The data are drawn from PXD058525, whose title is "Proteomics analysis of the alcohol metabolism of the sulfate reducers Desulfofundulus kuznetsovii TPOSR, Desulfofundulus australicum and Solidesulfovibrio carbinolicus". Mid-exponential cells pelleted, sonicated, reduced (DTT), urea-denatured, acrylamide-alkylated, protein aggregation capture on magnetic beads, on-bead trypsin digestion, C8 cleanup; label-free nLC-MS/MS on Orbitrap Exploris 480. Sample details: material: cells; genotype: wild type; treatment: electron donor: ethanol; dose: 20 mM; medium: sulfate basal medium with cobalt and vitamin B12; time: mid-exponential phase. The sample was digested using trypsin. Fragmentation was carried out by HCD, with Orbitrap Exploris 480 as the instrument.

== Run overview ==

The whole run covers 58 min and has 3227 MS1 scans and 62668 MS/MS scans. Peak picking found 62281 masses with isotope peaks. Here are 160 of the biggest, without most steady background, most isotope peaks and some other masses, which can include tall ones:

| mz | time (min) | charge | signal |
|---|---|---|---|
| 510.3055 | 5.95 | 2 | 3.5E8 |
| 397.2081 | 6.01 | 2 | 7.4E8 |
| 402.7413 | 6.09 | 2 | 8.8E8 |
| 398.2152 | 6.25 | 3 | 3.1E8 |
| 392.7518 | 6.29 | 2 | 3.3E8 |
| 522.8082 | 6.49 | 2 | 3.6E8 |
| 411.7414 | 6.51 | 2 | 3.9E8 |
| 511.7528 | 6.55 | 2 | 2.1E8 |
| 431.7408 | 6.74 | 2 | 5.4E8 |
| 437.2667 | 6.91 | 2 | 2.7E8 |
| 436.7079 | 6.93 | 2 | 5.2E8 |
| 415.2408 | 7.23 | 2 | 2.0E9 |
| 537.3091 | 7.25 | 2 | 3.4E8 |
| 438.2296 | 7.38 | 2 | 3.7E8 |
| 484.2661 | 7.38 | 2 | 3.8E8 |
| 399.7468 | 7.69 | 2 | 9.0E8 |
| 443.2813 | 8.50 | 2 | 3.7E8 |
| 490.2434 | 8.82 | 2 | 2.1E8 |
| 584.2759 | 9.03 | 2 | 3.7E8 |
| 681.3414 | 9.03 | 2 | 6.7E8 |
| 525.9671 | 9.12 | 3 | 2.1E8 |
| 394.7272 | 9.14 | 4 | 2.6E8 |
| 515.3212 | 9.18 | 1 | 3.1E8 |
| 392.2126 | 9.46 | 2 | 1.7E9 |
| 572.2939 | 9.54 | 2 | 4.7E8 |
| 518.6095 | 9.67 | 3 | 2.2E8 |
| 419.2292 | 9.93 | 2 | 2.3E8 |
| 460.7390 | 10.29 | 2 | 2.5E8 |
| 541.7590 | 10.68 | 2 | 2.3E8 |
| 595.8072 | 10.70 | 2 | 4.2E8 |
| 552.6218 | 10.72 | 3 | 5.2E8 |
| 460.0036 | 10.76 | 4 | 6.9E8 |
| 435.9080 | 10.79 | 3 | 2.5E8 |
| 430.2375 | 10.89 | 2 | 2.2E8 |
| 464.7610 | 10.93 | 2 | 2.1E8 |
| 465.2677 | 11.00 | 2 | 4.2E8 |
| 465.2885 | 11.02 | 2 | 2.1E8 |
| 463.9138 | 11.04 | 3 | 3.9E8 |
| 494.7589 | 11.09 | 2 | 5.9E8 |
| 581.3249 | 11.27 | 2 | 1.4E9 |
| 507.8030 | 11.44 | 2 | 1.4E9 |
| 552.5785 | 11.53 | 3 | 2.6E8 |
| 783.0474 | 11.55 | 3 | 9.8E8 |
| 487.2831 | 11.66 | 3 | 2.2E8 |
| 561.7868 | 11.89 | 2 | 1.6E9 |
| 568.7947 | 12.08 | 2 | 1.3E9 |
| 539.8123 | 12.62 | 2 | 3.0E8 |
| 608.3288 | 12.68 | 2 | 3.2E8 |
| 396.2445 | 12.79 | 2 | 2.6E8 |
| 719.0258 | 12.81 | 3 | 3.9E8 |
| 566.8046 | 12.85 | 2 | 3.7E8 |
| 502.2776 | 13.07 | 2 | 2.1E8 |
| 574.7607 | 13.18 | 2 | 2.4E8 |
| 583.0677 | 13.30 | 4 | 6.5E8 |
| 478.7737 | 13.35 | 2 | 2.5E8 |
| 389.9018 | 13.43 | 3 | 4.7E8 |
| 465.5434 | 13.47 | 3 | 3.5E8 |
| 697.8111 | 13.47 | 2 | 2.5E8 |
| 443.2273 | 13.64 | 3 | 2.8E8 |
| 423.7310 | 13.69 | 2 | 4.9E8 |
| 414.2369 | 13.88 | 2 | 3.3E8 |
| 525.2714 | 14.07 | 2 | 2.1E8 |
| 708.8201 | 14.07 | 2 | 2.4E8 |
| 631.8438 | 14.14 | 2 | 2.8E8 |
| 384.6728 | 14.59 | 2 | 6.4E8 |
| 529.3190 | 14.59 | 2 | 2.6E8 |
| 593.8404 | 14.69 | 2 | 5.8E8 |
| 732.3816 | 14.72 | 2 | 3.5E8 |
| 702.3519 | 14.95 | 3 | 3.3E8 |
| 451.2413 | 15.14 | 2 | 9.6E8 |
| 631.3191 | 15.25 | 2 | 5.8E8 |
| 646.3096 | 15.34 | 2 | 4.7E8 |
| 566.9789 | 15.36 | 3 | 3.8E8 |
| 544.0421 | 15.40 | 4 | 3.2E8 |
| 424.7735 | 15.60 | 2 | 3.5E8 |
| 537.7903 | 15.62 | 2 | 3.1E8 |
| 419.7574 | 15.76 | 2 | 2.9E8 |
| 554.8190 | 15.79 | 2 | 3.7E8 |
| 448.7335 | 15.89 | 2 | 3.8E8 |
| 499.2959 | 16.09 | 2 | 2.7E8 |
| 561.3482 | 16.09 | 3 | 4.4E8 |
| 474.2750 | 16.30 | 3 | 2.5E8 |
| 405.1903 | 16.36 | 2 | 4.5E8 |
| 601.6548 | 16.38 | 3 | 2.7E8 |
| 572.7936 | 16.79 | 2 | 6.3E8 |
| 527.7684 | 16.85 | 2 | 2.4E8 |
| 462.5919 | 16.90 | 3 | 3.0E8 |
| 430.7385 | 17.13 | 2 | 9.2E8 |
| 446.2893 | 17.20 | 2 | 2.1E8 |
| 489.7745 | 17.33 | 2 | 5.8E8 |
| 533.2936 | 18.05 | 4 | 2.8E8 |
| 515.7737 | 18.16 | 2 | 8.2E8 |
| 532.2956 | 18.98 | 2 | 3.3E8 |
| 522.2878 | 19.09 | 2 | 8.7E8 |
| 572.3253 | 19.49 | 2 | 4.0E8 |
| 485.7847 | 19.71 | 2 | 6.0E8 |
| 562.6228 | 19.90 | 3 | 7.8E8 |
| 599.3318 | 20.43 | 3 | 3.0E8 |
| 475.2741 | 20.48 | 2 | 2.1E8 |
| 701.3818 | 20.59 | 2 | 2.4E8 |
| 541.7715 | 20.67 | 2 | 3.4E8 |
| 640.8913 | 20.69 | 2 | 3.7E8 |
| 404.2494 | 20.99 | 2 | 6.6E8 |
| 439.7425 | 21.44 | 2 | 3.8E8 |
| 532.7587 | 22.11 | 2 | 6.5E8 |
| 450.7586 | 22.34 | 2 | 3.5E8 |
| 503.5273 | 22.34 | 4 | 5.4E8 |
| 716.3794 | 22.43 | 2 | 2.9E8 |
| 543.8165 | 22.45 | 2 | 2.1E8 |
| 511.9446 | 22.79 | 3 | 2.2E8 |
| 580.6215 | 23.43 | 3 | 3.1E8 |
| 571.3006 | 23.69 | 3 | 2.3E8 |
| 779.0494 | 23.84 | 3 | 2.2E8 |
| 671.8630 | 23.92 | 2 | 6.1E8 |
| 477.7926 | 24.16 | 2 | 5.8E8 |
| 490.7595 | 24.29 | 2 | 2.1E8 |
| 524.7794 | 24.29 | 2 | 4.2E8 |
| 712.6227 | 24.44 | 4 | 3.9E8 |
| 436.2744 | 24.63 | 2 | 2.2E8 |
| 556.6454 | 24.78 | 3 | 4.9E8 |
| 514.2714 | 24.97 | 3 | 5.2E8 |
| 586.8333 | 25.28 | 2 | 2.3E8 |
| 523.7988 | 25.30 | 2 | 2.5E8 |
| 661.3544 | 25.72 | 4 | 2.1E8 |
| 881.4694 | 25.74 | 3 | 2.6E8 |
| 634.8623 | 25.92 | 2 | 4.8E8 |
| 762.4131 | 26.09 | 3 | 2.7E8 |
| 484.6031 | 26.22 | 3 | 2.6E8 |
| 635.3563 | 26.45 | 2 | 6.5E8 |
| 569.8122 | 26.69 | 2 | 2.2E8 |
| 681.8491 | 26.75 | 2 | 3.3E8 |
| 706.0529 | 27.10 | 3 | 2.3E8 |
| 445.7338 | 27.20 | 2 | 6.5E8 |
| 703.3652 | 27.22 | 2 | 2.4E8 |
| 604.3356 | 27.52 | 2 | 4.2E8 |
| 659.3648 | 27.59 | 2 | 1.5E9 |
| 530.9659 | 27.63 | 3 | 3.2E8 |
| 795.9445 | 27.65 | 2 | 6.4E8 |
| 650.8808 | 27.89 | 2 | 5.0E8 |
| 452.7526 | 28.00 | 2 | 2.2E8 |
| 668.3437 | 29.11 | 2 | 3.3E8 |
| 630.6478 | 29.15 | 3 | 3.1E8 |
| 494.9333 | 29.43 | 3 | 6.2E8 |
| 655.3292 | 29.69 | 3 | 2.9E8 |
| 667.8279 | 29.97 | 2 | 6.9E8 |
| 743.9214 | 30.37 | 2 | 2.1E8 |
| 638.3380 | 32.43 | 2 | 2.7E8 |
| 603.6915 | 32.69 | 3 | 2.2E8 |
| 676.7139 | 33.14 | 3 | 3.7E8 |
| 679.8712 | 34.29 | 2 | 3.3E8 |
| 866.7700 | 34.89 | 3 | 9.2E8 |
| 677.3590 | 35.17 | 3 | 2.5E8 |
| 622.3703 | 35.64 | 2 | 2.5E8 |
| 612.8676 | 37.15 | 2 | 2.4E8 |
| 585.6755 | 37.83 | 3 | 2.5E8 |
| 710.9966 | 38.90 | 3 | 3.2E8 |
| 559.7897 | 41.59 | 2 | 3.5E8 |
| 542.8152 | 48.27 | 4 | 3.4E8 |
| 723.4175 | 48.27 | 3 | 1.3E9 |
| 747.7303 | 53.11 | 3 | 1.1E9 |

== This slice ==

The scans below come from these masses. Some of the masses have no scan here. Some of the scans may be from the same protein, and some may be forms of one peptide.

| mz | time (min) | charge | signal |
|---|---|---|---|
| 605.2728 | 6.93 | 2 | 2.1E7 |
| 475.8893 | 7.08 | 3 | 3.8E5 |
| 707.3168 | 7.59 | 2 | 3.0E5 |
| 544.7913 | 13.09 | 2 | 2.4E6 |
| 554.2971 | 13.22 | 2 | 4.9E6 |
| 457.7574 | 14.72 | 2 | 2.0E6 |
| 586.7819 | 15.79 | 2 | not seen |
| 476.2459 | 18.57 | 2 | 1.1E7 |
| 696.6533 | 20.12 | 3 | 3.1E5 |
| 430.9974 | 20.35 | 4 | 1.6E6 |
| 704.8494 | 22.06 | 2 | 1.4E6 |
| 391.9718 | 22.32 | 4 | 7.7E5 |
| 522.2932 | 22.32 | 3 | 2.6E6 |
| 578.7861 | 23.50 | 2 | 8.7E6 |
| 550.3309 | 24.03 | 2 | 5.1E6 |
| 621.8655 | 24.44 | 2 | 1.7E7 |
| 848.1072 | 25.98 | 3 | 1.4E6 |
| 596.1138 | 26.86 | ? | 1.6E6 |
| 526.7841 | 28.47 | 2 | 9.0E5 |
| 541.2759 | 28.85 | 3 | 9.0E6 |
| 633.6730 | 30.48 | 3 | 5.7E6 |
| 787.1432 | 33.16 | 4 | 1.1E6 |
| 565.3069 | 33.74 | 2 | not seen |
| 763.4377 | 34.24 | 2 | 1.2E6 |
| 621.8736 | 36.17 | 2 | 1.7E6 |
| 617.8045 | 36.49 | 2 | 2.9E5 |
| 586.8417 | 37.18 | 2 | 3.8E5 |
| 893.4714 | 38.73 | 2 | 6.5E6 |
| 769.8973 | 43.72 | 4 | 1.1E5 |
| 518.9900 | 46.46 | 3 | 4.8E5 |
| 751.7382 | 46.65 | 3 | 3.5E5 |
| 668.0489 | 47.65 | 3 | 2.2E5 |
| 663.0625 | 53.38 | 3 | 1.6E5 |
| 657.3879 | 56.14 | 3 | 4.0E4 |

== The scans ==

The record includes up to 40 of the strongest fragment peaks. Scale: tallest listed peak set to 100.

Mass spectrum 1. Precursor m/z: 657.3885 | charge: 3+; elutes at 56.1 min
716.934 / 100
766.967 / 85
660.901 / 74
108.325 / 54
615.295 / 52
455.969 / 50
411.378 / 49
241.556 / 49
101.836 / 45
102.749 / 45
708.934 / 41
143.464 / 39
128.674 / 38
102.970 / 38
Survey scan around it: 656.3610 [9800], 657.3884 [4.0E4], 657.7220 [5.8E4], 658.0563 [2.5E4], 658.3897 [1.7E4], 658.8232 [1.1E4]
Putative peptide: no confident match

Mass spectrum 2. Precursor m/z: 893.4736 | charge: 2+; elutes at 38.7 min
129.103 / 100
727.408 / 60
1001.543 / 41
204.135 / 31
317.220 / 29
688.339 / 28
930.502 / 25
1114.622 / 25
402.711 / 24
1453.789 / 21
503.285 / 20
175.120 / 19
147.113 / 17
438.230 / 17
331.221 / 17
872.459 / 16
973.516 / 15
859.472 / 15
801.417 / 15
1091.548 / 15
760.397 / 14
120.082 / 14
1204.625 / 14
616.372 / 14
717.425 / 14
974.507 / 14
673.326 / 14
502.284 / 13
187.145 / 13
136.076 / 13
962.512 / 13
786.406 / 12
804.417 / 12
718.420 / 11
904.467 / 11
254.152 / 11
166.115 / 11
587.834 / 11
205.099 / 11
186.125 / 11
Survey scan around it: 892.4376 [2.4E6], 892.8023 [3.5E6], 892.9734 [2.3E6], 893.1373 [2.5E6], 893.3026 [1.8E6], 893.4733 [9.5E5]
Putative peptide: none found

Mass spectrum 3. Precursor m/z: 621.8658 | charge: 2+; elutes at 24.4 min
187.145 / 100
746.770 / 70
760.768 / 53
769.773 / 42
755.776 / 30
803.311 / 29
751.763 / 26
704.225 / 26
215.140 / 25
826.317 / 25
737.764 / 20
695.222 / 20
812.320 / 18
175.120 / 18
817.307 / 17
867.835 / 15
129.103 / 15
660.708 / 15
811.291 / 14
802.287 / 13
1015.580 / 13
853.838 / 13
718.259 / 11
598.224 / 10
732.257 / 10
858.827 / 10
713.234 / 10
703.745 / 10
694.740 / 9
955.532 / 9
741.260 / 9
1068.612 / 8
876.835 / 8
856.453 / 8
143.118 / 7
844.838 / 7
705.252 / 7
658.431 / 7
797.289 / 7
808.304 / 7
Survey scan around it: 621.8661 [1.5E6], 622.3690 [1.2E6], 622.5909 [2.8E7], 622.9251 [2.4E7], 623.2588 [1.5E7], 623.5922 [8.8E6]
Putative peptide: ARDELTLGVLR [90%]
Fragment annotation:
y_1 175.120
y_6 658.431
b_8 856.453
b_9 955.532
y_9 1015.580
b_10 1068.612

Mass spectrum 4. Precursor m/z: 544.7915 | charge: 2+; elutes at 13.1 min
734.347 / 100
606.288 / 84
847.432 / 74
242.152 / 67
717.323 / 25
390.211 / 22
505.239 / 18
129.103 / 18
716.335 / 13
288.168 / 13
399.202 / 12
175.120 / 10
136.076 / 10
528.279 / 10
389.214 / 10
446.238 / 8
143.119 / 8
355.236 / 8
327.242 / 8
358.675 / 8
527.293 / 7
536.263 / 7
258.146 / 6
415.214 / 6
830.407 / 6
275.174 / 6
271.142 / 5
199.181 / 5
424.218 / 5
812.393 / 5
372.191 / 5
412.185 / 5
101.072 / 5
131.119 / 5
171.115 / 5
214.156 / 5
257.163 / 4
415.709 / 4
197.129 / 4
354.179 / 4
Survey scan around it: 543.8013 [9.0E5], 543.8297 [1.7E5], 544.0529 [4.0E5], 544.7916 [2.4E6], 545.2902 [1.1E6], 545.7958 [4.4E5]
Putative peptide: AGILQTDSQR [99%]
Fragment annotation:
a_2 101.072
internal-GI-CO 143.119
internal-GI 171.115
y_1 175.120
a_3 214.156
b_3 242.152
a_4 327.242
b_4 355.236
y_6-H2O^2 358.675
y_3 390.211
y_7-H2O^2 415.214
y_7-NH3^2 415.709
y_7^2 424.218
y_4 505.239
y_5 606.288
y_6-H2O 716.335
y_6-NH3 717.323
y_6 734.347
y_7-NH3 830.407
y_7 847.432

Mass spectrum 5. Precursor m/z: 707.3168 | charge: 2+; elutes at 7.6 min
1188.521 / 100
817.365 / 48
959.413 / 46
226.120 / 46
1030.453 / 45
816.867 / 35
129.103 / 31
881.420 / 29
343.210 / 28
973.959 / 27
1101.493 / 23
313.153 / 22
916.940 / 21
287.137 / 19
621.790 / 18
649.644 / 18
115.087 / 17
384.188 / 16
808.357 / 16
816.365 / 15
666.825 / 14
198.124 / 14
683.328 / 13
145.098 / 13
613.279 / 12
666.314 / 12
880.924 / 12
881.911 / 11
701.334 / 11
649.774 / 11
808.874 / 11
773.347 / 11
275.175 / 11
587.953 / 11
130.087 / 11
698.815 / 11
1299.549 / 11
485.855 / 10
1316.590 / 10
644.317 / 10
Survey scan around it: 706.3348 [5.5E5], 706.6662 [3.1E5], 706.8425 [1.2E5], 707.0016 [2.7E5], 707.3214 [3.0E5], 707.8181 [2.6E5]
Putative peptide: PQSAAGEEEGDAPR [99%]
Fragment annotation:
a_2 198.124
b_2 226.120
internal-QSA 287.137
b_3 313.153
y_3 343.210
b_4 384.188
prec-NH3^2 698.815
y_7 773.347
y_9 959.413
y_10 1030.453
y_11 1101.493
y_12 1188.521
y_13-NH3 1299.549
y_13 1316.590

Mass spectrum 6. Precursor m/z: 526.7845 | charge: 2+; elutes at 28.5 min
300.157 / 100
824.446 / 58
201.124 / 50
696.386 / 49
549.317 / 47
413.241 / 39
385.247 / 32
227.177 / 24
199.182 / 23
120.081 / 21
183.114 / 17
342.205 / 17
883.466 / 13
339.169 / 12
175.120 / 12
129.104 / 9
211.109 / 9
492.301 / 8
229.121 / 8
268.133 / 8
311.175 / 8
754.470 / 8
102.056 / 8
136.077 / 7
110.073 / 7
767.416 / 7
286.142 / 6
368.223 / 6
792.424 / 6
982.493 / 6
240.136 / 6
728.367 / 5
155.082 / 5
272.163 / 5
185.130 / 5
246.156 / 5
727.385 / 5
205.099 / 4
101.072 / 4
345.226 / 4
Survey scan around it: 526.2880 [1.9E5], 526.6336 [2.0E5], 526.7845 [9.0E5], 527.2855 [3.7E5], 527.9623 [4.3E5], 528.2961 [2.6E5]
Putative peptide: EVGAFGFVAR [99%]
Fragment annotation:
a_1 102.056
F immonium 120.081
y_1 175.120
a_2 201.124
internal-FG 205.099
b_2-H2O 211.109
b_2 229.121
y_2 246.156
b_3-H2O 268.133
b_3 286.142
b_4-H2O 339.169
y_3 345.226
y_4 492.301
y_5 549.317
y_6 696.386
y_7 767.416
y_8 824.446

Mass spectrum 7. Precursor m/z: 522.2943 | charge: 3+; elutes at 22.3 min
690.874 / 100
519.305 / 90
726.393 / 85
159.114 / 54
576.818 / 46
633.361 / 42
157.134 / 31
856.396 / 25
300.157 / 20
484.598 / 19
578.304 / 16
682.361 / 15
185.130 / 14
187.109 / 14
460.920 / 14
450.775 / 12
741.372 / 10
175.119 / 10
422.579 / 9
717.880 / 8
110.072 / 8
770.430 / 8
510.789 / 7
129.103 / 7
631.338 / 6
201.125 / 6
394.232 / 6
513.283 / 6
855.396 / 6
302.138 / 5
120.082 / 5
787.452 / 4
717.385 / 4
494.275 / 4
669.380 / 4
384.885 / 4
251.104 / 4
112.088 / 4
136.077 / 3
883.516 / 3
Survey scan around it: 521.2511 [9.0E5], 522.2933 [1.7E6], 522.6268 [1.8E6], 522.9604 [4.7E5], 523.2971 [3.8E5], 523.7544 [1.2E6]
Putative peptide: LADIDHLTGLANRR [99%]
Fragment annotation:
H immonium 110.072
R-NH3 immonium 112.088
a_2 157.134
y_1 175.119
b_2 185.130
b_3 300.157
y_7^2 394.232
y_11^3 422.579
y_8^2 450.775
y_12^3 460.920
y_13^3 484.598
y_9-NH3^2 510.789
y_9^2 519.305
y_10^2 576.818
y_11^2 633.361
y_6-NH3 669.380
y_12-NH3^2 682.361
y_12^2 690.874
y_13-H2O^2 717.385
y_13-NH3^2 717.880
y_13^2 726.393
y_7-NH3 770.430
y_7 787.452
y_8-NH3 883.516

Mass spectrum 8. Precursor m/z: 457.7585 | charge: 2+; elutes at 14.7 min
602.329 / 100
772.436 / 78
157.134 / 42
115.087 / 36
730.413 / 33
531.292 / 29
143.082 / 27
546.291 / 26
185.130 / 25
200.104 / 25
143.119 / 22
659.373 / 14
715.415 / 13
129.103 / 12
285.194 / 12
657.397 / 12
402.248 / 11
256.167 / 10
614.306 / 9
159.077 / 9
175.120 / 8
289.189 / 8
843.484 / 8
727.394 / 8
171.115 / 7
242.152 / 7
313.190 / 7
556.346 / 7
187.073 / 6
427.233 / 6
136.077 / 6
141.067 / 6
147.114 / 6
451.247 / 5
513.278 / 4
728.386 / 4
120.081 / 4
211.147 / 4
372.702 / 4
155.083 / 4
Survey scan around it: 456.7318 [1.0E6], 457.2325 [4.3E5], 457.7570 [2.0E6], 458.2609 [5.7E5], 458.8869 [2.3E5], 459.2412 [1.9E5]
Putative peptide: AAGLAENLR [99%]
Fragment annotation:
a_2 115.087
b_2 143.082
internal-GL-CO 143.119
internal-GL 171.115
y_1 175.120
b_3 200.104
internal-AGL 242.152
a_4 285.194
b_4 313.190
y_3 402.248
y_4-H2O 513.278
y_4 531.292
y_5 602.329
y_6 715.415
y_7 772.436
Probably co-isolated: ALALGAEAAK, charge 2, m/z 457.77; its peaks: y_1 147.114, b_2 185.130, b_3 256.167, y_3 289.189, y_6 546.291, y_7 659.373, y_8 730.413

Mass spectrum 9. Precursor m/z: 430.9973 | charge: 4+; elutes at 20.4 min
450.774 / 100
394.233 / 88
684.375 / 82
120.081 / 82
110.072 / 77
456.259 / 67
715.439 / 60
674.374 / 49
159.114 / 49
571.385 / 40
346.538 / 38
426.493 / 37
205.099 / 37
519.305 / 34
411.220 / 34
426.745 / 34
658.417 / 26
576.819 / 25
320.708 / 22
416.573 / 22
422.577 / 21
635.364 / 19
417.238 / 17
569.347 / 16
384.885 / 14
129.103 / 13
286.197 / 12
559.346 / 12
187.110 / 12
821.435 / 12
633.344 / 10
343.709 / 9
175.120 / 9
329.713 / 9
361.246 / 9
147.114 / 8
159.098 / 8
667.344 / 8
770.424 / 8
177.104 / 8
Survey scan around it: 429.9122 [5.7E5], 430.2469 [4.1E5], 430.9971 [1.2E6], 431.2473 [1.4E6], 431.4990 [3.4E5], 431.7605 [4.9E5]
Compared with scan 7, this peptide measures about 156.10 Da heavier. Shared peaks include that scan's y_1, y_7^2, y_8^2, y_9^2, y_10^2 and y_11^3. Moved by the same mass: that scan's b_3 to 456.259 (b_4 here).
Putative peptide: RLADIDHLTGLANRR [99%]
Fragment annotation:
H immonium 110.072
y_1 175.120
y_6^2 343.709
y_9^3 346.538
y_10^3 384.885
y_7^2 394.233
b_7^2 411.220
y_11^3 422.577
prec-H2O^4 426.493
prec-NH3^4 426.745
y_8^2 450.774
b_4 456.259
y_9^2 519.305
b_5 569.347
y_10^2 576.819
b_6-NH3 667.344
b_6 684.375
y_7-NH3 770.424
b_7 821.435

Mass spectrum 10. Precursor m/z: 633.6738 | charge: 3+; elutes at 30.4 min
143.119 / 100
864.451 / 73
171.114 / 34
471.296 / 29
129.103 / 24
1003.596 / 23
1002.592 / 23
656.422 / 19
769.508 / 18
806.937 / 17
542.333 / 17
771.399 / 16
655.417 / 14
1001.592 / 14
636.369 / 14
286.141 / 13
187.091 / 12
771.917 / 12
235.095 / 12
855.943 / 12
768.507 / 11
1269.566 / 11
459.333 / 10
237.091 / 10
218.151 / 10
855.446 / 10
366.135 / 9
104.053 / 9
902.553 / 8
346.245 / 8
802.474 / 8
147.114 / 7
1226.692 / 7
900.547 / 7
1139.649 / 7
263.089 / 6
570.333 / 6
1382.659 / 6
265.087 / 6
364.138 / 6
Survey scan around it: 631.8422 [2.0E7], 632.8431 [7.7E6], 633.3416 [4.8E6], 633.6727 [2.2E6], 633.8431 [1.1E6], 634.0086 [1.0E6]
Putative peptide: AVDASDLSHSILDDIKAK at M+1 [99%]
Fragment annotation:
y_1-H2O 129.103
a_2 143.119
y_1 147.114
b_2 171.114
y_2 218.151
b_3 286.141
y_3 346.245
y_4 459.333
y_10^2 570.333
y_7 802.474
y_15^2 806.937
y_16-H2O^2 855.446
y_16-NH3^2 855.943
y_16^2 864.451
y_9 1002.592
y_9 M+1 1003.596
y_10 1139.649
y_11 1226.692

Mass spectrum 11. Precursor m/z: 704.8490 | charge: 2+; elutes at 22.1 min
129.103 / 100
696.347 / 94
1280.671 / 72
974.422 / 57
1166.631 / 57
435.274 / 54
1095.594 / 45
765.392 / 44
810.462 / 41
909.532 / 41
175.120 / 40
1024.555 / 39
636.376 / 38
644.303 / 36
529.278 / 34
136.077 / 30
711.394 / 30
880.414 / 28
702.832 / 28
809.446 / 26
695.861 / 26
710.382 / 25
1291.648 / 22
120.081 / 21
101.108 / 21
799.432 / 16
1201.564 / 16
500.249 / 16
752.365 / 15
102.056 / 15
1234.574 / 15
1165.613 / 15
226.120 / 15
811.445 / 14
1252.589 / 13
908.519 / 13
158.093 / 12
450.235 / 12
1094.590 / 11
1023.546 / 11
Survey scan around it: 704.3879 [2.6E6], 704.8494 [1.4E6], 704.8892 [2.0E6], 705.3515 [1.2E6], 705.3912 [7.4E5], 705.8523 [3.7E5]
Putative peptide: RGSLDDSGADFLR [90%]
Fragment annotation:
F immonium 120.081
y_1-NH3 158.093
y_1 175.120
y_3 435.274
b_5 529.278
b_6 644.303
y_7 765.392
y_8 880.414
b_10 974.422
b_12 1234.574
y_12 1252.589
Probably co-isolated: KNAADVVFLSTSR, charge 2, m/z 704.39; its peaks: y_4 450.235, b_5 500.249, y_6 710.382, y_8 908.519, y_9 1023.546, y_10 1094.590

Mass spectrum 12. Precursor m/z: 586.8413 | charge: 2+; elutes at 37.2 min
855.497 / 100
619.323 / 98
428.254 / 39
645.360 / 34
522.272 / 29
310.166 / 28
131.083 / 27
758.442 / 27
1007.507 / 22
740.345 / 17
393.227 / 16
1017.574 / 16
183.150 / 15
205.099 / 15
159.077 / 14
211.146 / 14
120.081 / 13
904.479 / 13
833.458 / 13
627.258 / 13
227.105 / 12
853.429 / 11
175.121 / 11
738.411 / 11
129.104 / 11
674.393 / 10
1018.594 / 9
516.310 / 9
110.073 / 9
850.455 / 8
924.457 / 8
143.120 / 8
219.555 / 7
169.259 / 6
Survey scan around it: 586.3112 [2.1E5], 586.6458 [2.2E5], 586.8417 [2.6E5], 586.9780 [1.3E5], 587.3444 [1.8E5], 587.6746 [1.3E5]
Putative peptide: FGIPLEVLER [99%]
Fragment annotation:
F immonium 120.081
y_1 175.121
b_2 205.099
y_7^2 428.254
y_4 516.310
y_5 645.360
y_6 758.442
y_7 855.497
Probably co-isolated: SAAMEHILATLPEFAR, charge 3, m/z 586.31; its peaks: b_2 159.077, y_3 393.227, y_4 522.272, y_5 619.323, b_6 627.258, b_7 740.345, y_7 833.458, b_8 853.429, y_9 1017.574

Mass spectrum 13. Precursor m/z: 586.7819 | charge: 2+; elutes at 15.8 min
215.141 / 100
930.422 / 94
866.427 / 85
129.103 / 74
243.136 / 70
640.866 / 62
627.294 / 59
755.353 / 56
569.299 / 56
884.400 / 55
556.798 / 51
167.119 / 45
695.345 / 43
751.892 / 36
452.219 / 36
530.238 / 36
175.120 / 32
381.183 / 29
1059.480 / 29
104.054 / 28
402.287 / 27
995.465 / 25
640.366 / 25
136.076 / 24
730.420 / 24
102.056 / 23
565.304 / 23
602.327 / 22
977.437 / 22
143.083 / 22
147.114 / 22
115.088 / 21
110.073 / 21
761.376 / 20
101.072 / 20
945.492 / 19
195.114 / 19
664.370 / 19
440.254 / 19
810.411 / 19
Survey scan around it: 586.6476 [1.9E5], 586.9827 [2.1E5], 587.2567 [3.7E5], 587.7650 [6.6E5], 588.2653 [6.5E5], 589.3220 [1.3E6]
Putative peptide: IESDYLASM[+15.9949]K [99%]
Fragment annotation:
E immonium 102.056
M immonium 104.054
y_1-H2O 129.103
Y immonium 136.076
y_1 147.114
a_2 215.141
b_2 243.136
y_3 381.183
y_4 452.219
y_9^2 530.238
y_5 565.304
y_6-CH4SO 664.370
y_8-CH4SO 866.427
y_8 930.422
y_9 1059.480

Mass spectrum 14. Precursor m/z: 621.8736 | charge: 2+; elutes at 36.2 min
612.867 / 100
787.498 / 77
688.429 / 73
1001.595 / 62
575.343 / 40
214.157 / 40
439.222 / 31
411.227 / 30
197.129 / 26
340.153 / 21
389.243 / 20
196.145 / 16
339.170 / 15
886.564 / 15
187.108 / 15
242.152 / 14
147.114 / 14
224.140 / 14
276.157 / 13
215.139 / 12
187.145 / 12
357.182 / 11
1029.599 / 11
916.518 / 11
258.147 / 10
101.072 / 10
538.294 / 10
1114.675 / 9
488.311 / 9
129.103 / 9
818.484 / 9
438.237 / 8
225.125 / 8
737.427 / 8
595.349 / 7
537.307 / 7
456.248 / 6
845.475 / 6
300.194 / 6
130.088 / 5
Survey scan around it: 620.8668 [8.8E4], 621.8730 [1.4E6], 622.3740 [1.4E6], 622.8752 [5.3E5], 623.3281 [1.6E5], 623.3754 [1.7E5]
Putative peptide: QLDVVLSVLEK [99%]
Fragment annotation:
a_1 101.072
y_1-H2O 129.103
y_1-NH3 130.088
y_1 147.114
internal-SV 187.108
a_2 214.157
b_2-H2O 224.140
b_2-NH3 225.125
b_2 242.152
y_2-H2O 258.147
y_2 276.157
internal-VLS 300.194
b_3-H2O 339.170
b_3-NH3 340.153
b_3 357.182
y_3 389.243
b_4-H2O 438.237
b_4-NH3 439.222
b_4 456.248
y_4 488.311
b_5-H2O 537.307
b_5-NH3 538.294
y_5 575.343
prec-H2O^2 612.867
y_6 688.429
b_7-H2O 737.427
y_7 787.498
y_8 886.564
y_9 1001.595
y_10 1114.675

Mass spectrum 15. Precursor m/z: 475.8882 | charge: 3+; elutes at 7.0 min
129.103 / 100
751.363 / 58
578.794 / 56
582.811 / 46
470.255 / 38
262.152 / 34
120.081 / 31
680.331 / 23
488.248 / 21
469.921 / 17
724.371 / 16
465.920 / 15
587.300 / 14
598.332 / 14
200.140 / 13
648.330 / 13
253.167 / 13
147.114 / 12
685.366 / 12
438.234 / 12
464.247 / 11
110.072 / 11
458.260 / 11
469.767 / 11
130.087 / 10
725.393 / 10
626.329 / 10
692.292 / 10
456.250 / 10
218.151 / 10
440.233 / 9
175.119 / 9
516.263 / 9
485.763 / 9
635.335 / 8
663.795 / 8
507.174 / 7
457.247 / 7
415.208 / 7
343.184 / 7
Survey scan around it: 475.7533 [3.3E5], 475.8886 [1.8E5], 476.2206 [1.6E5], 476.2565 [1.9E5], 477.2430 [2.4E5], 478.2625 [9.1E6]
Putative peptide: no confident match

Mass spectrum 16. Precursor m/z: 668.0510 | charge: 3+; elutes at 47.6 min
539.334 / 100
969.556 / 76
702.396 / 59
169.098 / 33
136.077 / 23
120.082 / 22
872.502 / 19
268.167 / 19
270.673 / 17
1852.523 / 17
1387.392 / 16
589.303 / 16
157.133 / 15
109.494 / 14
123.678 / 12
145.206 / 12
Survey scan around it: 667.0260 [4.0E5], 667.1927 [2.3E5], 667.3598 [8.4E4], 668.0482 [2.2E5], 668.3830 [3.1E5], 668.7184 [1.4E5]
Putative peptide: ALFEAGIFALPAVYPAVPR [90%]
Fragment annotation:
F immonium 120.082
Y immonium 136.077
a_2 157.133
internal-PA 169.098
internal-PAV 268.167
y_5 539.334
b_6 589.303
b_7 702.396
y_8 872.502
y_9 969.556

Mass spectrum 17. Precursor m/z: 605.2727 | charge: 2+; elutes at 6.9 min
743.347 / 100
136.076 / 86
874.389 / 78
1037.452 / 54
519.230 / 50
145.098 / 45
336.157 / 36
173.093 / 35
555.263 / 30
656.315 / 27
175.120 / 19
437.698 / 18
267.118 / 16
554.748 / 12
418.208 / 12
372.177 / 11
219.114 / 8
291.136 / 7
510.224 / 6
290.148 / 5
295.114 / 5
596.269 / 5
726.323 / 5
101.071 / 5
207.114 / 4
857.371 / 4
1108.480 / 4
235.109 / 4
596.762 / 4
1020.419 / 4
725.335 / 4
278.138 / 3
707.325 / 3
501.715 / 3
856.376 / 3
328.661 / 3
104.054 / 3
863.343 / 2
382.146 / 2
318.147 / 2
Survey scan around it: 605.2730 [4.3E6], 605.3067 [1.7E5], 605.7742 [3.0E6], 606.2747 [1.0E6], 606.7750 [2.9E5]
Putative peptide: TAYMSTHQDR [99%]
Fragment annotation:
Q immonium 101.071
M immonium 104.054
Y immonium 136.076
a_2 145.098
b_2 173.093
y_1 175.120
internal-AY-CO 207.114
internal-AY 235.109
internal-YM-CO 267.118
y_2 290.148
internal-YM 295.114
b_3-H2O 318.147
y_5^2 328.661
b_3 336.157
y_6^2 372.177
internal-YMS 382.146
y_3 418.208
y_7^2 437.698
y_8-H2O^2 510.224
y_8^2 519.230
y_9^2 554.748
y_4 555.263
prec-H2O^2 596.269
prec-NH3^2 596.762
y_5 656.315
y_6-H2O 725.335
y_6-NH3 726.323
y_6 743.347
y_7-H2O 856.376
y_7 874.389
y_8-NH3 1020.419
y_8 1037.452
y_9 1108.480

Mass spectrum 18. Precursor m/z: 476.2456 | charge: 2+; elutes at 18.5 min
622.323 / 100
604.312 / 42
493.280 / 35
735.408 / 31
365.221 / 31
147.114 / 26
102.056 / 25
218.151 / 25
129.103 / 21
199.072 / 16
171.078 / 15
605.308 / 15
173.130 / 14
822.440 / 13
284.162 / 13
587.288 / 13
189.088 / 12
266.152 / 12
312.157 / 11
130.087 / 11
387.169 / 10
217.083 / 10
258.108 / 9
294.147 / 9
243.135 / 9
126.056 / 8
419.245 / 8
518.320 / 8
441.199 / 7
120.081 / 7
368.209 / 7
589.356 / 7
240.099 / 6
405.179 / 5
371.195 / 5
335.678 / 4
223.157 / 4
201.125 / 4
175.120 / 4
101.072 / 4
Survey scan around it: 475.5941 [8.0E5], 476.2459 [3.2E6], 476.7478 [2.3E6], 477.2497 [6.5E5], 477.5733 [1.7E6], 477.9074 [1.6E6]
Putative peptide: ESIEQFAK [99%]
Fragment annotation:
Q immonium 101.072
a_1 102.056
F immonium 120.081
y_1-H2O 129.103
y_1-NH3 130.087
y_1 147.114
a_2 189.088
b_2-H2O 199.072
y_2-NH3 201.125
b_2 217.083
y_2 218.151
internal-EQ-H2O 240.099
internal-IE 243.135
internal-EQ 258.108
b_3-H2O 312.157
y_3 365.221
y_6^2 368.209
internal-IEQ 371.195
internal-EQF-H2O 387.169
internal-EQF 405.179
b_4-H2O 441.199
y_4 493.280
y_5-H2O 604.312
y_5 622.323
y_6 735.408
y_7 822.440

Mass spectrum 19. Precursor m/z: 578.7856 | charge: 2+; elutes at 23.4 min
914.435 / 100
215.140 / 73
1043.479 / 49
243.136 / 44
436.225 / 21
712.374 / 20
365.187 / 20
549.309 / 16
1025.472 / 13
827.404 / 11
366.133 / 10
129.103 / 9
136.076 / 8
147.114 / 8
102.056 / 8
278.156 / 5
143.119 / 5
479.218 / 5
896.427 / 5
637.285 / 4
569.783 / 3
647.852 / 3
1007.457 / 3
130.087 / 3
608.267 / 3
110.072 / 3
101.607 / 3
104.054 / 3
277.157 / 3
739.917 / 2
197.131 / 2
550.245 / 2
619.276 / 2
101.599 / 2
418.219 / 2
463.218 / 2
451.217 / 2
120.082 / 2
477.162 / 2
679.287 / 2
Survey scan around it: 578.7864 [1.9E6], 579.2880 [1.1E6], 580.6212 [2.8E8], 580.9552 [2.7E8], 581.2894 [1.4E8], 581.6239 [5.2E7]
Compared with scan 13, the neutral mass is about 15.99 Da lighter. Recurring here: that scan's b_2 and y_1. Moved by the same mass: that scan's y_3 to 365.187, y_4 to 436.225, y_5 to 549.309, y_8 to 914.435, y_9 to 1043.479.
Putative peptide: IESDYLASMK [99%]
Fragment annotation:
E immonium 102.056
M immonium 104.054
y_1-H2O 129.103
y_1-NH3 130.087
Y immonium 136.076
y_1 147.114
a_2 215.140
b_2 243.136
internal-YL 277.157
y_2 278.156
y_3 365.187
internal-SDY 366.133
y_4-H2O 418.219
y_4 436.225
internal-SDYL 479.218
y_5 549.309
prec-H2O^2 569.783
y_6 712.374
y_7 827.404
y_8-H2O 896.427
y_8 914.435
y_9-H2O 1025.472
y_9 1043.479

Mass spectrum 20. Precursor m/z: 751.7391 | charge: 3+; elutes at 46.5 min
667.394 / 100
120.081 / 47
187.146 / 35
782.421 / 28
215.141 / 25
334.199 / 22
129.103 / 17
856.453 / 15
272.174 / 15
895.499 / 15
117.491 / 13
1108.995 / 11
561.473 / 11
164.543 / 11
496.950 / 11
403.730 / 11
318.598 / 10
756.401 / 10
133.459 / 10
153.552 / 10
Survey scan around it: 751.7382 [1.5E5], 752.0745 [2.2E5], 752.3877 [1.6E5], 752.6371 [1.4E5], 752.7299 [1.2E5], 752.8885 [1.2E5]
Putative peptide: LTVNELADLGGQFLDPGQIPR [90%]
Fragment annotation:
F immonium 120.081
a_2 187.146
b_2 215.141
y_2 272.174
y_6^2 334.199
y_6 667.394
y_7 782.421
b_8 856.453
y_8 895.499

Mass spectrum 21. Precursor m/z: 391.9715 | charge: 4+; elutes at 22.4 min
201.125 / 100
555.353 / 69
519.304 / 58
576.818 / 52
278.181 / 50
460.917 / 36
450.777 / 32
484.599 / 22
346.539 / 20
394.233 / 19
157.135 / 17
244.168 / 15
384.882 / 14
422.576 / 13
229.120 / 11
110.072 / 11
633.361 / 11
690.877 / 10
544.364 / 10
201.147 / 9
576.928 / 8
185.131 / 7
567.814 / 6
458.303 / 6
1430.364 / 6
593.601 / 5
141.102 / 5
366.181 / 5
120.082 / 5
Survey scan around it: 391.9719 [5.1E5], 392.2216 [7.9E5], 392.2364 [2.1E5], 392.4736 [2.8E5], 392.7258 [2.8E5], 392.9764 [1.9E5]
The same neutral mass as scan 7, in a different charge state and at about the same time. The peaks in common include scan 7's y_8^2, y_9^2, y_10^2, y_11^2, y_11^3, y_12^2, y_12^3 and y_13^3.
Putative peptide: LADIDHLTGLANRR [99%]
Fragment annotation:
H immonium 110.072
a_2 157.135
b_2 185.131
internal-DI-CO 201.125
internal-DI 229.120
y_9^3 346.539
internal-IDH 366.181
y_10^3 384.882
y_7^2 394.233
y_11^3 422.576
y_8^2 450.777
y_12^3 460.917
y_13^3 484.599
y_9^2 519.304
y_10-H2O^2 567.814
y_10^2 576.818
y_11^2 633.361
y_12^2 690.877

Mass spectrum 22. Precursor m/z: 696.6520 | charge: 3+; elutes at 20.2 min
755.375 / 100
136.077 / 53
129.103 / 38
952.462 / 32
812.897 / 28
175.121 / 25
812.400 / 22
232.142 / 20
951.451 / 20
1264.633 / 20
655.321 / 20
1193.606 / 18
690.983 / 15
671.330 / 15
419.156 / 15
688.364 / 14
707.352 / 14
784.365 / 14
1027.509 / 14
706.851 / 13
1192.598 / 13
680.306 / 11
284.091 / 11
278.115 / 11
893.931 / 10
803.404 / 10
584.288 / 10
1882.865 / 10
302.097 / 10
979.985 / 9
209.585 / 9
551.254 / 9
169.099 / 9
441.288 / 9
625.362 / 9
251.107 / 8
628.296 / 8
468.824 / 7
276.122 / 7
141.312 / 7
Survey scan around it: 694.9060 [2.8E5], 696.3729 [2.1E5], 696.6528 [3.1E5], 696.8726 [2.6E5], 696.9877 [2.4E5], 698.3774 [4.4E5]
Putative peptide: EGDYNPAADKDKEAFFDR [99%]
Fragment annotation:
Y immonium 136.077
internal-PA 169.099
y_1 175.121
internal-YN 278.115
b_3-H2O 284.091
b_3 302.097
y_4 584.288
y_5 655.321
y_11^2 671.330
prec-NH3^3 690.983
y_12^2 706.851
y_12^2 M+1 707.352
y_13^2 755.375
y_6 784.365
y_14^2 812.400
y_14^2 M+1 812.897
y_15^2 893.931
y_16^2 951.451

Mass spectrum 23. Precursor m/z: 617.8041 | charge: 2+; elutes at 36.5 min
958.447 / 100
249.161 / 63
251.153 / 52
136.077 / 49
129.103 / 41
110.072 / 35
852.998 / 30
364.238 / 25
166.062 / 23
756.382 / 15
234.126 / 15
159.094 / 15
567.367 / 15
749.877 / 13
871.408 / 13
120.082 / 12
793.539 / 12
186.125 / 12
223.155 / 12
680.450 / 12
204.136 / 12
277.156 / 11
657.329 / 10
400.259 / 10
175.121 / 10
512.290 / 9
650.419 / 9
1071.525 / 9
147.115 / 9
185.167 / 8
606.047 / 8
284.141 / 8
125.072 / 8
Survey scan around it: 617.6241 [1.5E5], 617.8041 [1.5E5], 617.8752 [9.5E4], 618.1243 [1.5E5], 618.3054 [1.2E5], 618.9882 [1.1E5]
Putative peptide: YISDVFMGFR [99%]
Fragment annotation:
F immonium 120.082
Y immonium 136.077
y_1 175.121
a_2 249.161
b_2 277.156
y_5 657.329
y_6 756.382
y_7 871.408
y_8 958.447
y_9 1071.525

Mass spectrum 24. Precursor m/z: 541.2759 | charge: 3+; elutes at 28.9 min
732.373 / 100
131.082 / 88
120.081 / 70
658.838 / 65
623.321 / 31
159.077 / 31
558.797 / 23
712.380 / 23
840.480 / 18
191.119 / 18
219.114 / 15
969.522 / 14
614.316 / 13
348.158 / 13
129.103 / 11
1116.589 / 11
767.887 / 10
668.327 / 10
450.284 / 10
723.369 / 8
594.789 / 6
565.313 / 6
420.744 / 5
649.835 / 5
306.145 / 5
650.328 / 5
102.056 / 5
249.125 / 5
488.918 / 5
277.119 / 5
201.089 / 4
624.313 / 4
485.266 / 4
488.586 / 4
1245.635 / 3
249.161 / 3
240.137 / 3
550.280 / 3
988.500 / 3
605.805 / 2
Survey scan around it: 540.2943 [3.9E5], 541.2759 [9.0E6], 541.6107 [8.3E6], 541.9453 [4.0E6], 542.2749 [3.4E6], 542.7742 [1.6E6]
Putative peptide: SAFAEFEKFDRFK [99%]
Fragment annotation:
E immonium 102.056
F immonium 120.081
y_1-H2O 129.103
a_2 131.082
b_2 159.077
internal-AF-CO 191.119
internal-AE 201.089
internal-AF 219.114
internal-EF-CO 249.125
internal-EF 277.119
b_3 306.145
internal-FAE 348.158
y_6^2 420.744
y_3 450.284
y_7^2 485.266
y_11^3 488.586
y_11^3 M+1 488.918
y_8-NH3^2 550.280
y_8^2 558.797
y_4 565.313
y_9-H2O^2 614.316
y_9^2 623.321
y_10-H2O^2 649.835
y_10-NH3^2 650.328
y_10^2 658.838
y_5 712.380
y_11-H2O^2 723.369
y_11^2 732.373
y_12^2 767.887
y_6 840.480
y_7 969.522
y_8 1116.589
y_9 1245.635

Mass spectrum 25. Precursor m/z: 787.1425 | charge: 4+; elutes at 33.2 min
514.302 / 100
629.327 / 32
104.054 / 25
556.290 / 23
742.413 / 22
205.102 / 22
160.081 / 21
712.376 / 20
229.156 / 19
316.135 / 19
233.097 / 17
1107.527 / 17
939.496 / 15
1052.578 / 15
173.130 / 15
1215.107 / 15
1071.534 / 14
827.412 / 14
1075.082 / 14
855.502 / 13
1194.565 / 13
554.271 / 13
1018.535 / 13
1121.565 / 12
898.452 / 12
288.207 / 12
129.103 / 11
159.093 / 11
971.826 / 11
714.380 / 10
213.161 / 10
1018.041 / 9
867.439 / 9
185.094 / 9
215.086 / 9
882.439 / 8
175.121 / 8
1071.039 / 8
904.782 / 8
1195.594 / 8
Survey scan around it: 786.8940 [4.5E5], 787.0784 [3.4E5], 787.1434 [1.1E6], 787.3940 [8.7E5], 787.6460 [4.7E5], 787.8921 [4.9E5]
Putative peptide: no confident match

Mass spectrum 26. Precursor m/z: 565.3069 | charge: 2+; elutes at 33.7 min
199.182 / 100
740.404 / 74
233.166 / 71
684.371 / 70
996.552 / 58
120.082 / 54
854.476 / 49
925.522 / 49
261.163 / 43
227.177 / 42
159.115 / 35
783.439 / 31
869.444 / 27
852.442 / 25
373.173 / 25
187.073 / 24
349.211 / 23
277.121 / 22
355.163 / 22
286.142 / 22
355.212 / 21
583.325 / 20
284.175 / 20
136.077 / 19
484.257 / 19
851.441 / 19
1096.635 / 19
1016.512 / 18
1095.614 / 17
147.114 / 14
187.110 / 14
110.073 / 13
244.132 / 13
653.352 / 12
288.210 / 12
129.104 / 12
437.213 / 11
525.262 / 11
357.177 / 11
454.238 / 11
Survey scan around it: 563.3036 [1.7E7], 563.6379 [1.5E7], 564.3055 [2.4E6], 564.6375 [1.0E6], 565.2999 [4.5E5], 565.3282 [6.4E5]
Putative peptide: IFEPFFTTK [60%]; else LFEPFFTTK [30%]
The sequence fits with Ile and with Leu.
Fragment annotation for the first candidate:
F immonium 120.082
y_1-H2O 129.104
y_1 147.114
a_2 233.166
b_2 261.163
y_3 349.211
y_6 740.404
y_7-H2O 851.441
y_7 869.444
y_8 1016.512
Probably co-isolated: ILSVGEVAAAVTVEAHK, charge 3, m/z 565.32; its peaks: b_2 227.177, y_2 284.175, y_3 355.212, y_4 484.257, y_5 583.325, y_6 684.371, y_7 783.439, y_8 854.476, y_9 925.522, y_10 996.552

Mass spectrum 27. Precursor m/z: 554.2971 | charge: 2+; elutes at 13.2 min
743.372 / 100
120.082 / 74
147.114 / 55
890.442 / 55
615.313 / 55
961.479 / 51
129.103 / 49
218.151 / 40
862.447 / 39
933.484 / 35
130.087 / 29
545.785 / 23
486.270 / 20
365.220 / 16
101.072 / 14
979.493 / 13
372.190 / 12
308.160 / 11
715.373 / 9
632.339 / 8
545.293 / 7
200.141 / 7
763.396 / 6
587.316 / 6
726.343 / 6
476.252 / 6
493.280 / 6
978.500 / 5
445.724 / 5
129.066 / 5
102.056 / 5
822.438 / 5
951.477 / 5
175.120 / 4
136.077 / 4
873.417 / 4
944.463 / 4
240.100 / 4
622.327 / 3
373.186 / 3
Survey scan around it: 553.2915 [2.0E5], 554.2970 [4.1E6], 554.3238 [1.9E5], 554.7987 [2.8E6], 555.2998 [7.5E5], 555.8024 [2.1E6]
Relative to scan 18, this peptide measures about 156.10 Da heavier. Shared peaks include scan 18's y_1, y_2, y_3, y_4, y_5 and y_7. Shifted by that mass: scan 18's b_2 to 373.186 (b_3 here).
Putative peptide: RESIEQFAK [99%]
Fragment annotation:
Q immonium 101.072
E immonium 102.056
F immonium 120.082
y_1-H2O 129.103
y_1-NH3 130.087
y_1 147.114
y_2-H2O 200.141
y_2 218.151
b_5^2 308.160
y_3 365.220
b_6^2 372.190
b_3 373.186
b_7^2 445.724
y_4-NH3 476.252
b_4 486.270
y_4 493.280
prec-H2O^2 545.293
prec-NH3^2 545.785
a_5 587.316
b_5 615.313
y_5 622.327
a_6 715.373
b_6-NH3 726.343
b_6 743.372
y_7 822.438
a_7 862.447
b_7-NH3 873.417
b_7 890.442
a_8 933.484
y_8 951.477
b_8 961.479

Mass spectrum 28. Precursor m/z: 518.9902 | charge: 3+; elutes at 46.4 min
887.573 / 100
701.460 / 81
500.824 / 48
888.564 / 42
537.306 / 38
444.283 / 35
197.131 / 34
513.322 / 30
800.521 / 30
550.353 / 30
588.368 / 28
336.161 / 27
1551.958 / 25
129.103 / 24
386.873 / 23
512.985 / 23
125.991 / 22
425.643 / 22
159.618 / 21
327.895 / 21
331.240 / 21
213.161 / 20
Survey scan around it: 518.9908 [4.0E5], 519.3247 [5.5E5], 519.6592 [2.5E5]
Relative to scan 14, the neutral mass is about 312.22 Da heavier. Shifted by that mass: scan 14's y_2 to 588.368 (y_5 here), y_3 to 701.460 (y_6 here), y_4 to 800.521 (y_7 here), y_5 to 887.573 (y_8 here).
Putative peptide: QLDVVLSVLEKLAK [99%]
Fragment annotation:
y_1-H2O 129.103
internal-VL 213.161
y_3 331.240
y_8^2 444.283
y_9^2 500.824
prec-H2O^3 512.985
prec-H2O^3 M+1 513.322
b_5-H2O 537.306
y_10^2 550.353
y_5 588.368
y_6 701.460
y_7 800.521
y_8 887.573

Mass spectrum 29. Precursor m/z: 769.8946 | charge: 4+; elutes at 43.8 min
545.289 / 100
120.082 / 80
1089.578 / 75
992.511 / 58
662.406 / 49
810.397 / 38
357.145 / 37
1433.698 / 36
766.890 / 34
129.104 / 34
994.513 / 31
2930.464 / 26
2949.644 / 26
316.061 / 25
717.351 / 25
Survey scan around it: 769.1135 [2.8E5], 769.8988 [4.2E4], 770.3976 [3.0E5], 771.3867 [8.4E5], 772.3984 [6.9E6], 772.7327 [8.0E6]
Putative peptide: ATLDTHQFDKIISSMGLEPGSDAFLLNR [60%]
Fragment annotation:
F immonium 120.082
internal-PGSD 357.145
y_10^2 545.289
y_5 662.406
y_9 992.511
b_18^2 994.513
y_10 1089.578

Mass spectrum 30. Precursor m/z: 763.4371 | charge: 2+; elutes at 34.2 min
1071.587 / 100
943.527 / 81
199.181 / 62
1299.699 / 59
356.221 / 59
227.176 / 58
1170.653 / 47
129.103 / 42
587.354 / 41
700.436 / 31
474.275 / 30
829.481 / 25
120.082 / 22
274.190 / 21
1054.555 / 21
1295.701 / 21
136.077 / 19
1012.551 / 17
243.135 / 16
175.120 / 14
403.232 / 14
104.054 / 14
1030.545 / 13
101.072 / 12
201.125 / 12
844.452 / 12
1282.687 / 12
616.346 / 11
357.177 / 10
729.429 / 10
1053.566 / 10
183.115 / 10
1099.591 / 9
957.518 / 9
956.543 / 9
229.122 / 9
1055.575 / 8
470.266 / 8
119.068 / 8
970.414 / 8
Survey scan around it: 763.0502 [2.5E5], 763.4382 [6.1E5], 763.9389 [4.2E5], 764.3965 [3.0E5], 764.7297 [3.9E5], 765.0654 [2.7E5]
Putative peptide: ILEVQNEILAEVR [99%]
Fragment annotation:
Q immonium 101.072
y_1 175.120
a_2 199.181
internal-EV-CO 201.125
b_2 227.176
internal-EV 229.122
internal-LE 243.135
y_2 274.190
b_3 356.221
internal-EVQ 357.177
y_3 403.232
internal-LEVQ 470.266
y_4 474.275
y_5 587.354
y_6 700.436
y_7 829.481
y_8 943.527
y_9-H2O 1053.566
y_9-NH3 1054.555
y_9 1071.587
y_10 1170.653
y_11 1299.699
Probably co-isolated: AGMNEYLSKPVSPADLEAALGR, charge 3, m/z 763.73; its peaks: y_6 616.346, y_7 729.429, y_8 844.452, y_10 1012.551, y_13 1295.701

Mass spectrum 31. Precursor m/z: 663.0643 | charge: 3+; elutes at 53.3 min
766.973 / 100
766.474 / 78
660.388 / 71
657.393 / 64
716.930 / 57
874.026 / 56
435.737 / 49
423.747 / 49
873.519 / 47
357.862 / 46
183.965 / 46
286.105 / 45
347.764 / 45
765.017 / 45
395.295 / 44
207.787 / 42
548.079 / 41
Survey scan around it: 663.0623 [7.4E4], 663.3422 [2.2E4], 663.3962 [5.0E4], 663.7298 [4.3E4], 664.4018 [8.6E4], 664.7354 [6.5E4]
Relative to scan 28, the neutral mass is about 432.22 Da heavier. Moved by the same mass, divided by the ion's charge: that scan's y_8^2 to 660.388 (y_11^2 here), y_9^2 to 716.930 (y_12^2 here), y_10^2 to 766.474 (y_13^2 here).
Putative peptide: QLDVVLSVLEKLAKEFR [75%]
Fragment annotation:
prec-NH3^3 657.393
y_11^2 660.388
y_12^2 716.930
y_13^2 766.474
y_13^2 M+1 766.973
y_15^2 873.519
y_15^2 M+1 874.026

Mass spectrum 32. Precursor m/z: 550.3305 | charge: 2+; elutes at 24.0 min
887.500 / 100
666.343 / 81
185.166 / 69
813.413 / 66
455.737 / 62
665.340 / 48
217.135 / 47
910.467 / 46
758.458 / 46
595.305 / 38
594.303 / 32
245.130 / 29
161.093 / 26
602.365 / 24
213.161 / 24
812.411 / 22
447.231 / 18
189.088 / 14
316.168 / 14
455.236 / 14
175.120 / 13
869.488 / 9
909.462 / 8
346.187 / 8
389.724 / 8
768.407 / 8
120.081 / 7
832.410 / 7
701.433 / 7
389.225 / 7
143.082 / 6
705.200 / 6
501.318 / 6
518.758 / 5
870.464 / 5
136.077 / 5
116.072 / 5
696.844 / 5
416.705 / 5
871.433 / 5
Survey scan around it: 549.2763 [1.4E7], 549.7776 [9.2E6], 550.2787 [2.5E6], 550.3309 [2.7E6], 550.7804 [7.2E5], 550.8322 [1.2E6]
Putative peptide: VIEGVTNVLR [99%]
Fragment annotation:
y_1 175.120
a_2 185.166
b_2 213.161
y_4 501.318
y_5 602.365
y_6 701.433
y_7 758.458
y_8-H2O 869.488
y_8 887.500
Probably co-isolated: TSPFAFTGNR, charge 2, m/z 549.28; its peaks: b_2 189.088, y_3 346.187, y_4 447.231, y_5 594.303, y_6 665.340, y_7 812.411, y_8 909.462

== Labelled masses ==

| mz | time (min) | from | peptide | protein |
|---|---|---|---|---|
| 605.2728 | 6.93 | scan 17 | TAYMSTHQDR | Glycine acetyltransferase (A0A4V0YQE5) |
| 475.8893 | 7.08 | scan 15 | not assigned | - |
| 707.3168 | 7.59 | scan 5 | PQSAAGEEEGDAPR | Glycine acetyltransferase (A0A4V0YQE5) |
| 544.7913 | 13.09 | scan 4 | AGILQTDSQR | histidine kinase (A0A4P6HII0) |
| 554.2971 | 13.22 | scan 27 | RESIEQFAK | Glutamyl-tRNA amidotransferase (A0A4P6HLE9) |
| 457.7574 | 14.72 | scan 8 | AAGLAENLR | diguanylate cyclase (A0A4P6HGT9) |
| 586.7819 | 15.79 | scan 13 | IESDYLASM[+15.9949]K | Glutamyl-tRNA amidotransferase (A0A4P6HLE9) |
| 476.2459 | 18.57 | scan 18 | ESIEQFAK | Glutamyl-tRNA amidotransferase (A0A4P6HLE9) |
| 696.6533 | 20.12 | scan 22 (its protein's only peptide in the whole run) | EGDYNPAADKDKEAFFDR | Conjugal transfer protein TrbI (A0A4P6HH94) (rests on one peptide) |
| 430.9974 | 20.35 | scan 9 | RLADIDHLTGLANRR | diguanylate cyclase (A0A4P6HGT9) |
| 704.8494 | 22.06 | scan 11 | RGSLDDSGADFLR | diguanylate cyclase (A0A4P6HGT9) |
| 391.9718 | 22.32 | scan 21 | LADIDHLTGLANRR | diguanylate cyclase (A0A4P6HGT9) |
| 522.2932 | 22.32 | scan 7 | LADIDHLTGLANRR | diguanylate cyclase (A0A4P6HGT9) |
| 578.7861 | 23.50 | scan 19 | IESDYLASMK | Glutamyl-tRNA amidotransferase (A0A4P6HLE9) |
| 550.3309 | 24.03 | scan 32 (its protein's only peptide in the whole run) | VIEGVTNVLR | Tautomerase (A0A4P6HLC4) (rests on one peptide) |
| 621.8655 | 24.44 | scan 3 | ARDELTLGVLR | Glutamyl-tRNA amidotransferase (A0A4P6HLE9) |
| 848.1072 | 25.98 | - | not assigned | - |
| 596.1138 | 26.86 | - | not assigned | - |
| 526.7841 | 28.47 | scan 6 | EVGAFGFVAR | diguanylate cyclase (A0A4P6HGT9) |
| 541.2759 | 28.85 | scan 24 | SAFAEFEKFDRFK | Uncharacterized protein (A0A4P6HGW8) |
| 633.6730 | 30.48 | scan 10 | AVDASDLSHSILDDIKAK at M+1 | Uncharacterized protein (A0A4P6HGW8) |
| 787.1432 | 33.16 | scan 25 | not assigned | - |
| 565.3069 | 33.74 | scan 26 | IFEPFFTTK (I or L uncertain) | histidine kinase (A0A4P6HII0) |
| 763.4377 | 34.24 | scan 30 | ILEVQNEILAEVR | Uncharacterized protein (A0A4P6HGW8) |
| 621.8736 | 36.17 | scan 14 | QLDVVLSVLEK | Glycine acetyltransferase (A0A4V0YQE5) |
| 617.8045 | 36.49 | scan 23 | YISDVFMGFR | histidine kinase (A0A4P6HII0) |
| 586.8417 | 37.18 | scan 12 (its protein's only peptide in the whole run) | FGIPLEVLER | LysM domain-containing protein (A0A4P6HHD6) (rests on one peptide) |
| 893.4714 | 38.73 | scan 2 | not assigned | - |
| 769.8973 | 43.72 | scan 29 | ATLDTHQFDKIISSMGLEPGSDAFLLNR (uncertain) | histidine kinase (A0A4P6HII0), if the peptide is right |
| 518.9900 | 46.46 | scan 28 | QLDVVLSVLEKLAK | Glycine acetyltransferase (A0A4V0YQE5) |
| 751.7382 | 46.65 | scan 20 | LTVNELADLGGQFLDPGQIPR | Uncharacterized protein (A0A4P6HGW8) |
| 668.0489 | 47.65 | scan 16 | ALFEAGIFALPAVYPAVPR | Glycine acetyltransferase (A0A4V0YQE5) |
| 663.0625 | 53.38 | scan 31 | QLDVVLSVLEKLAKEFR (uncertain) | Glycine acetyltransferase (A0A4V0YQE5), if the peptide is right |
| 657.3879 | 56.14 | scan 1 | not assigned | - |

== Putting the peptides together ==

- Scans 3, 13, 18, 19 and 27: 4 peptides of Glutamyl-tRNA amidotransferase (C3Y92_09885, A0A4P6HLE9, Solidesulfovibrio carbinolicus). These scans cover residues 7-27 and 61-69 of its 148 residues.
- Scans 4, 23 and 26: 3 peptides of histidine kinase (C3Y92_02640, A0A4P6HII0, Solidesulfovibrio carbinolicus). These scans cover residues 162-171, 222-231 and 515-523 of its 570 residues. Scan 29 may belong here too.
- Scans 5, 14, 16, 17 and 28: 5 peptides of Glycine acetyltransferase (C3Y92_01700, A0A4V0YQE5, Solidesulfovibrio carbinolicus). These scans cover residues 346-364, 371-394 and 407-420 of its 426 residues. Scan 31 may belong here too.
- Scans 6, 7, 8, 9, 11 and 21: 5 peptides of diguanylate cyclase (C3Y92_01400, A0A4P6HGT9, Solidesulfovibrio carbinolicus). These scans cover residues 218-232, 288-297, 315-323 and 350-362 of its 395 residues.
- Scans 10, 20, 24 and 30: 4 peptides of Uncharacterized protein (C3Y92_03530, A0A4P6HGW8, Solidesulfovibrio carbinolicus). These scans cover residues 8-20, 88-108, 113-130 and 136-148 of its 148 residues.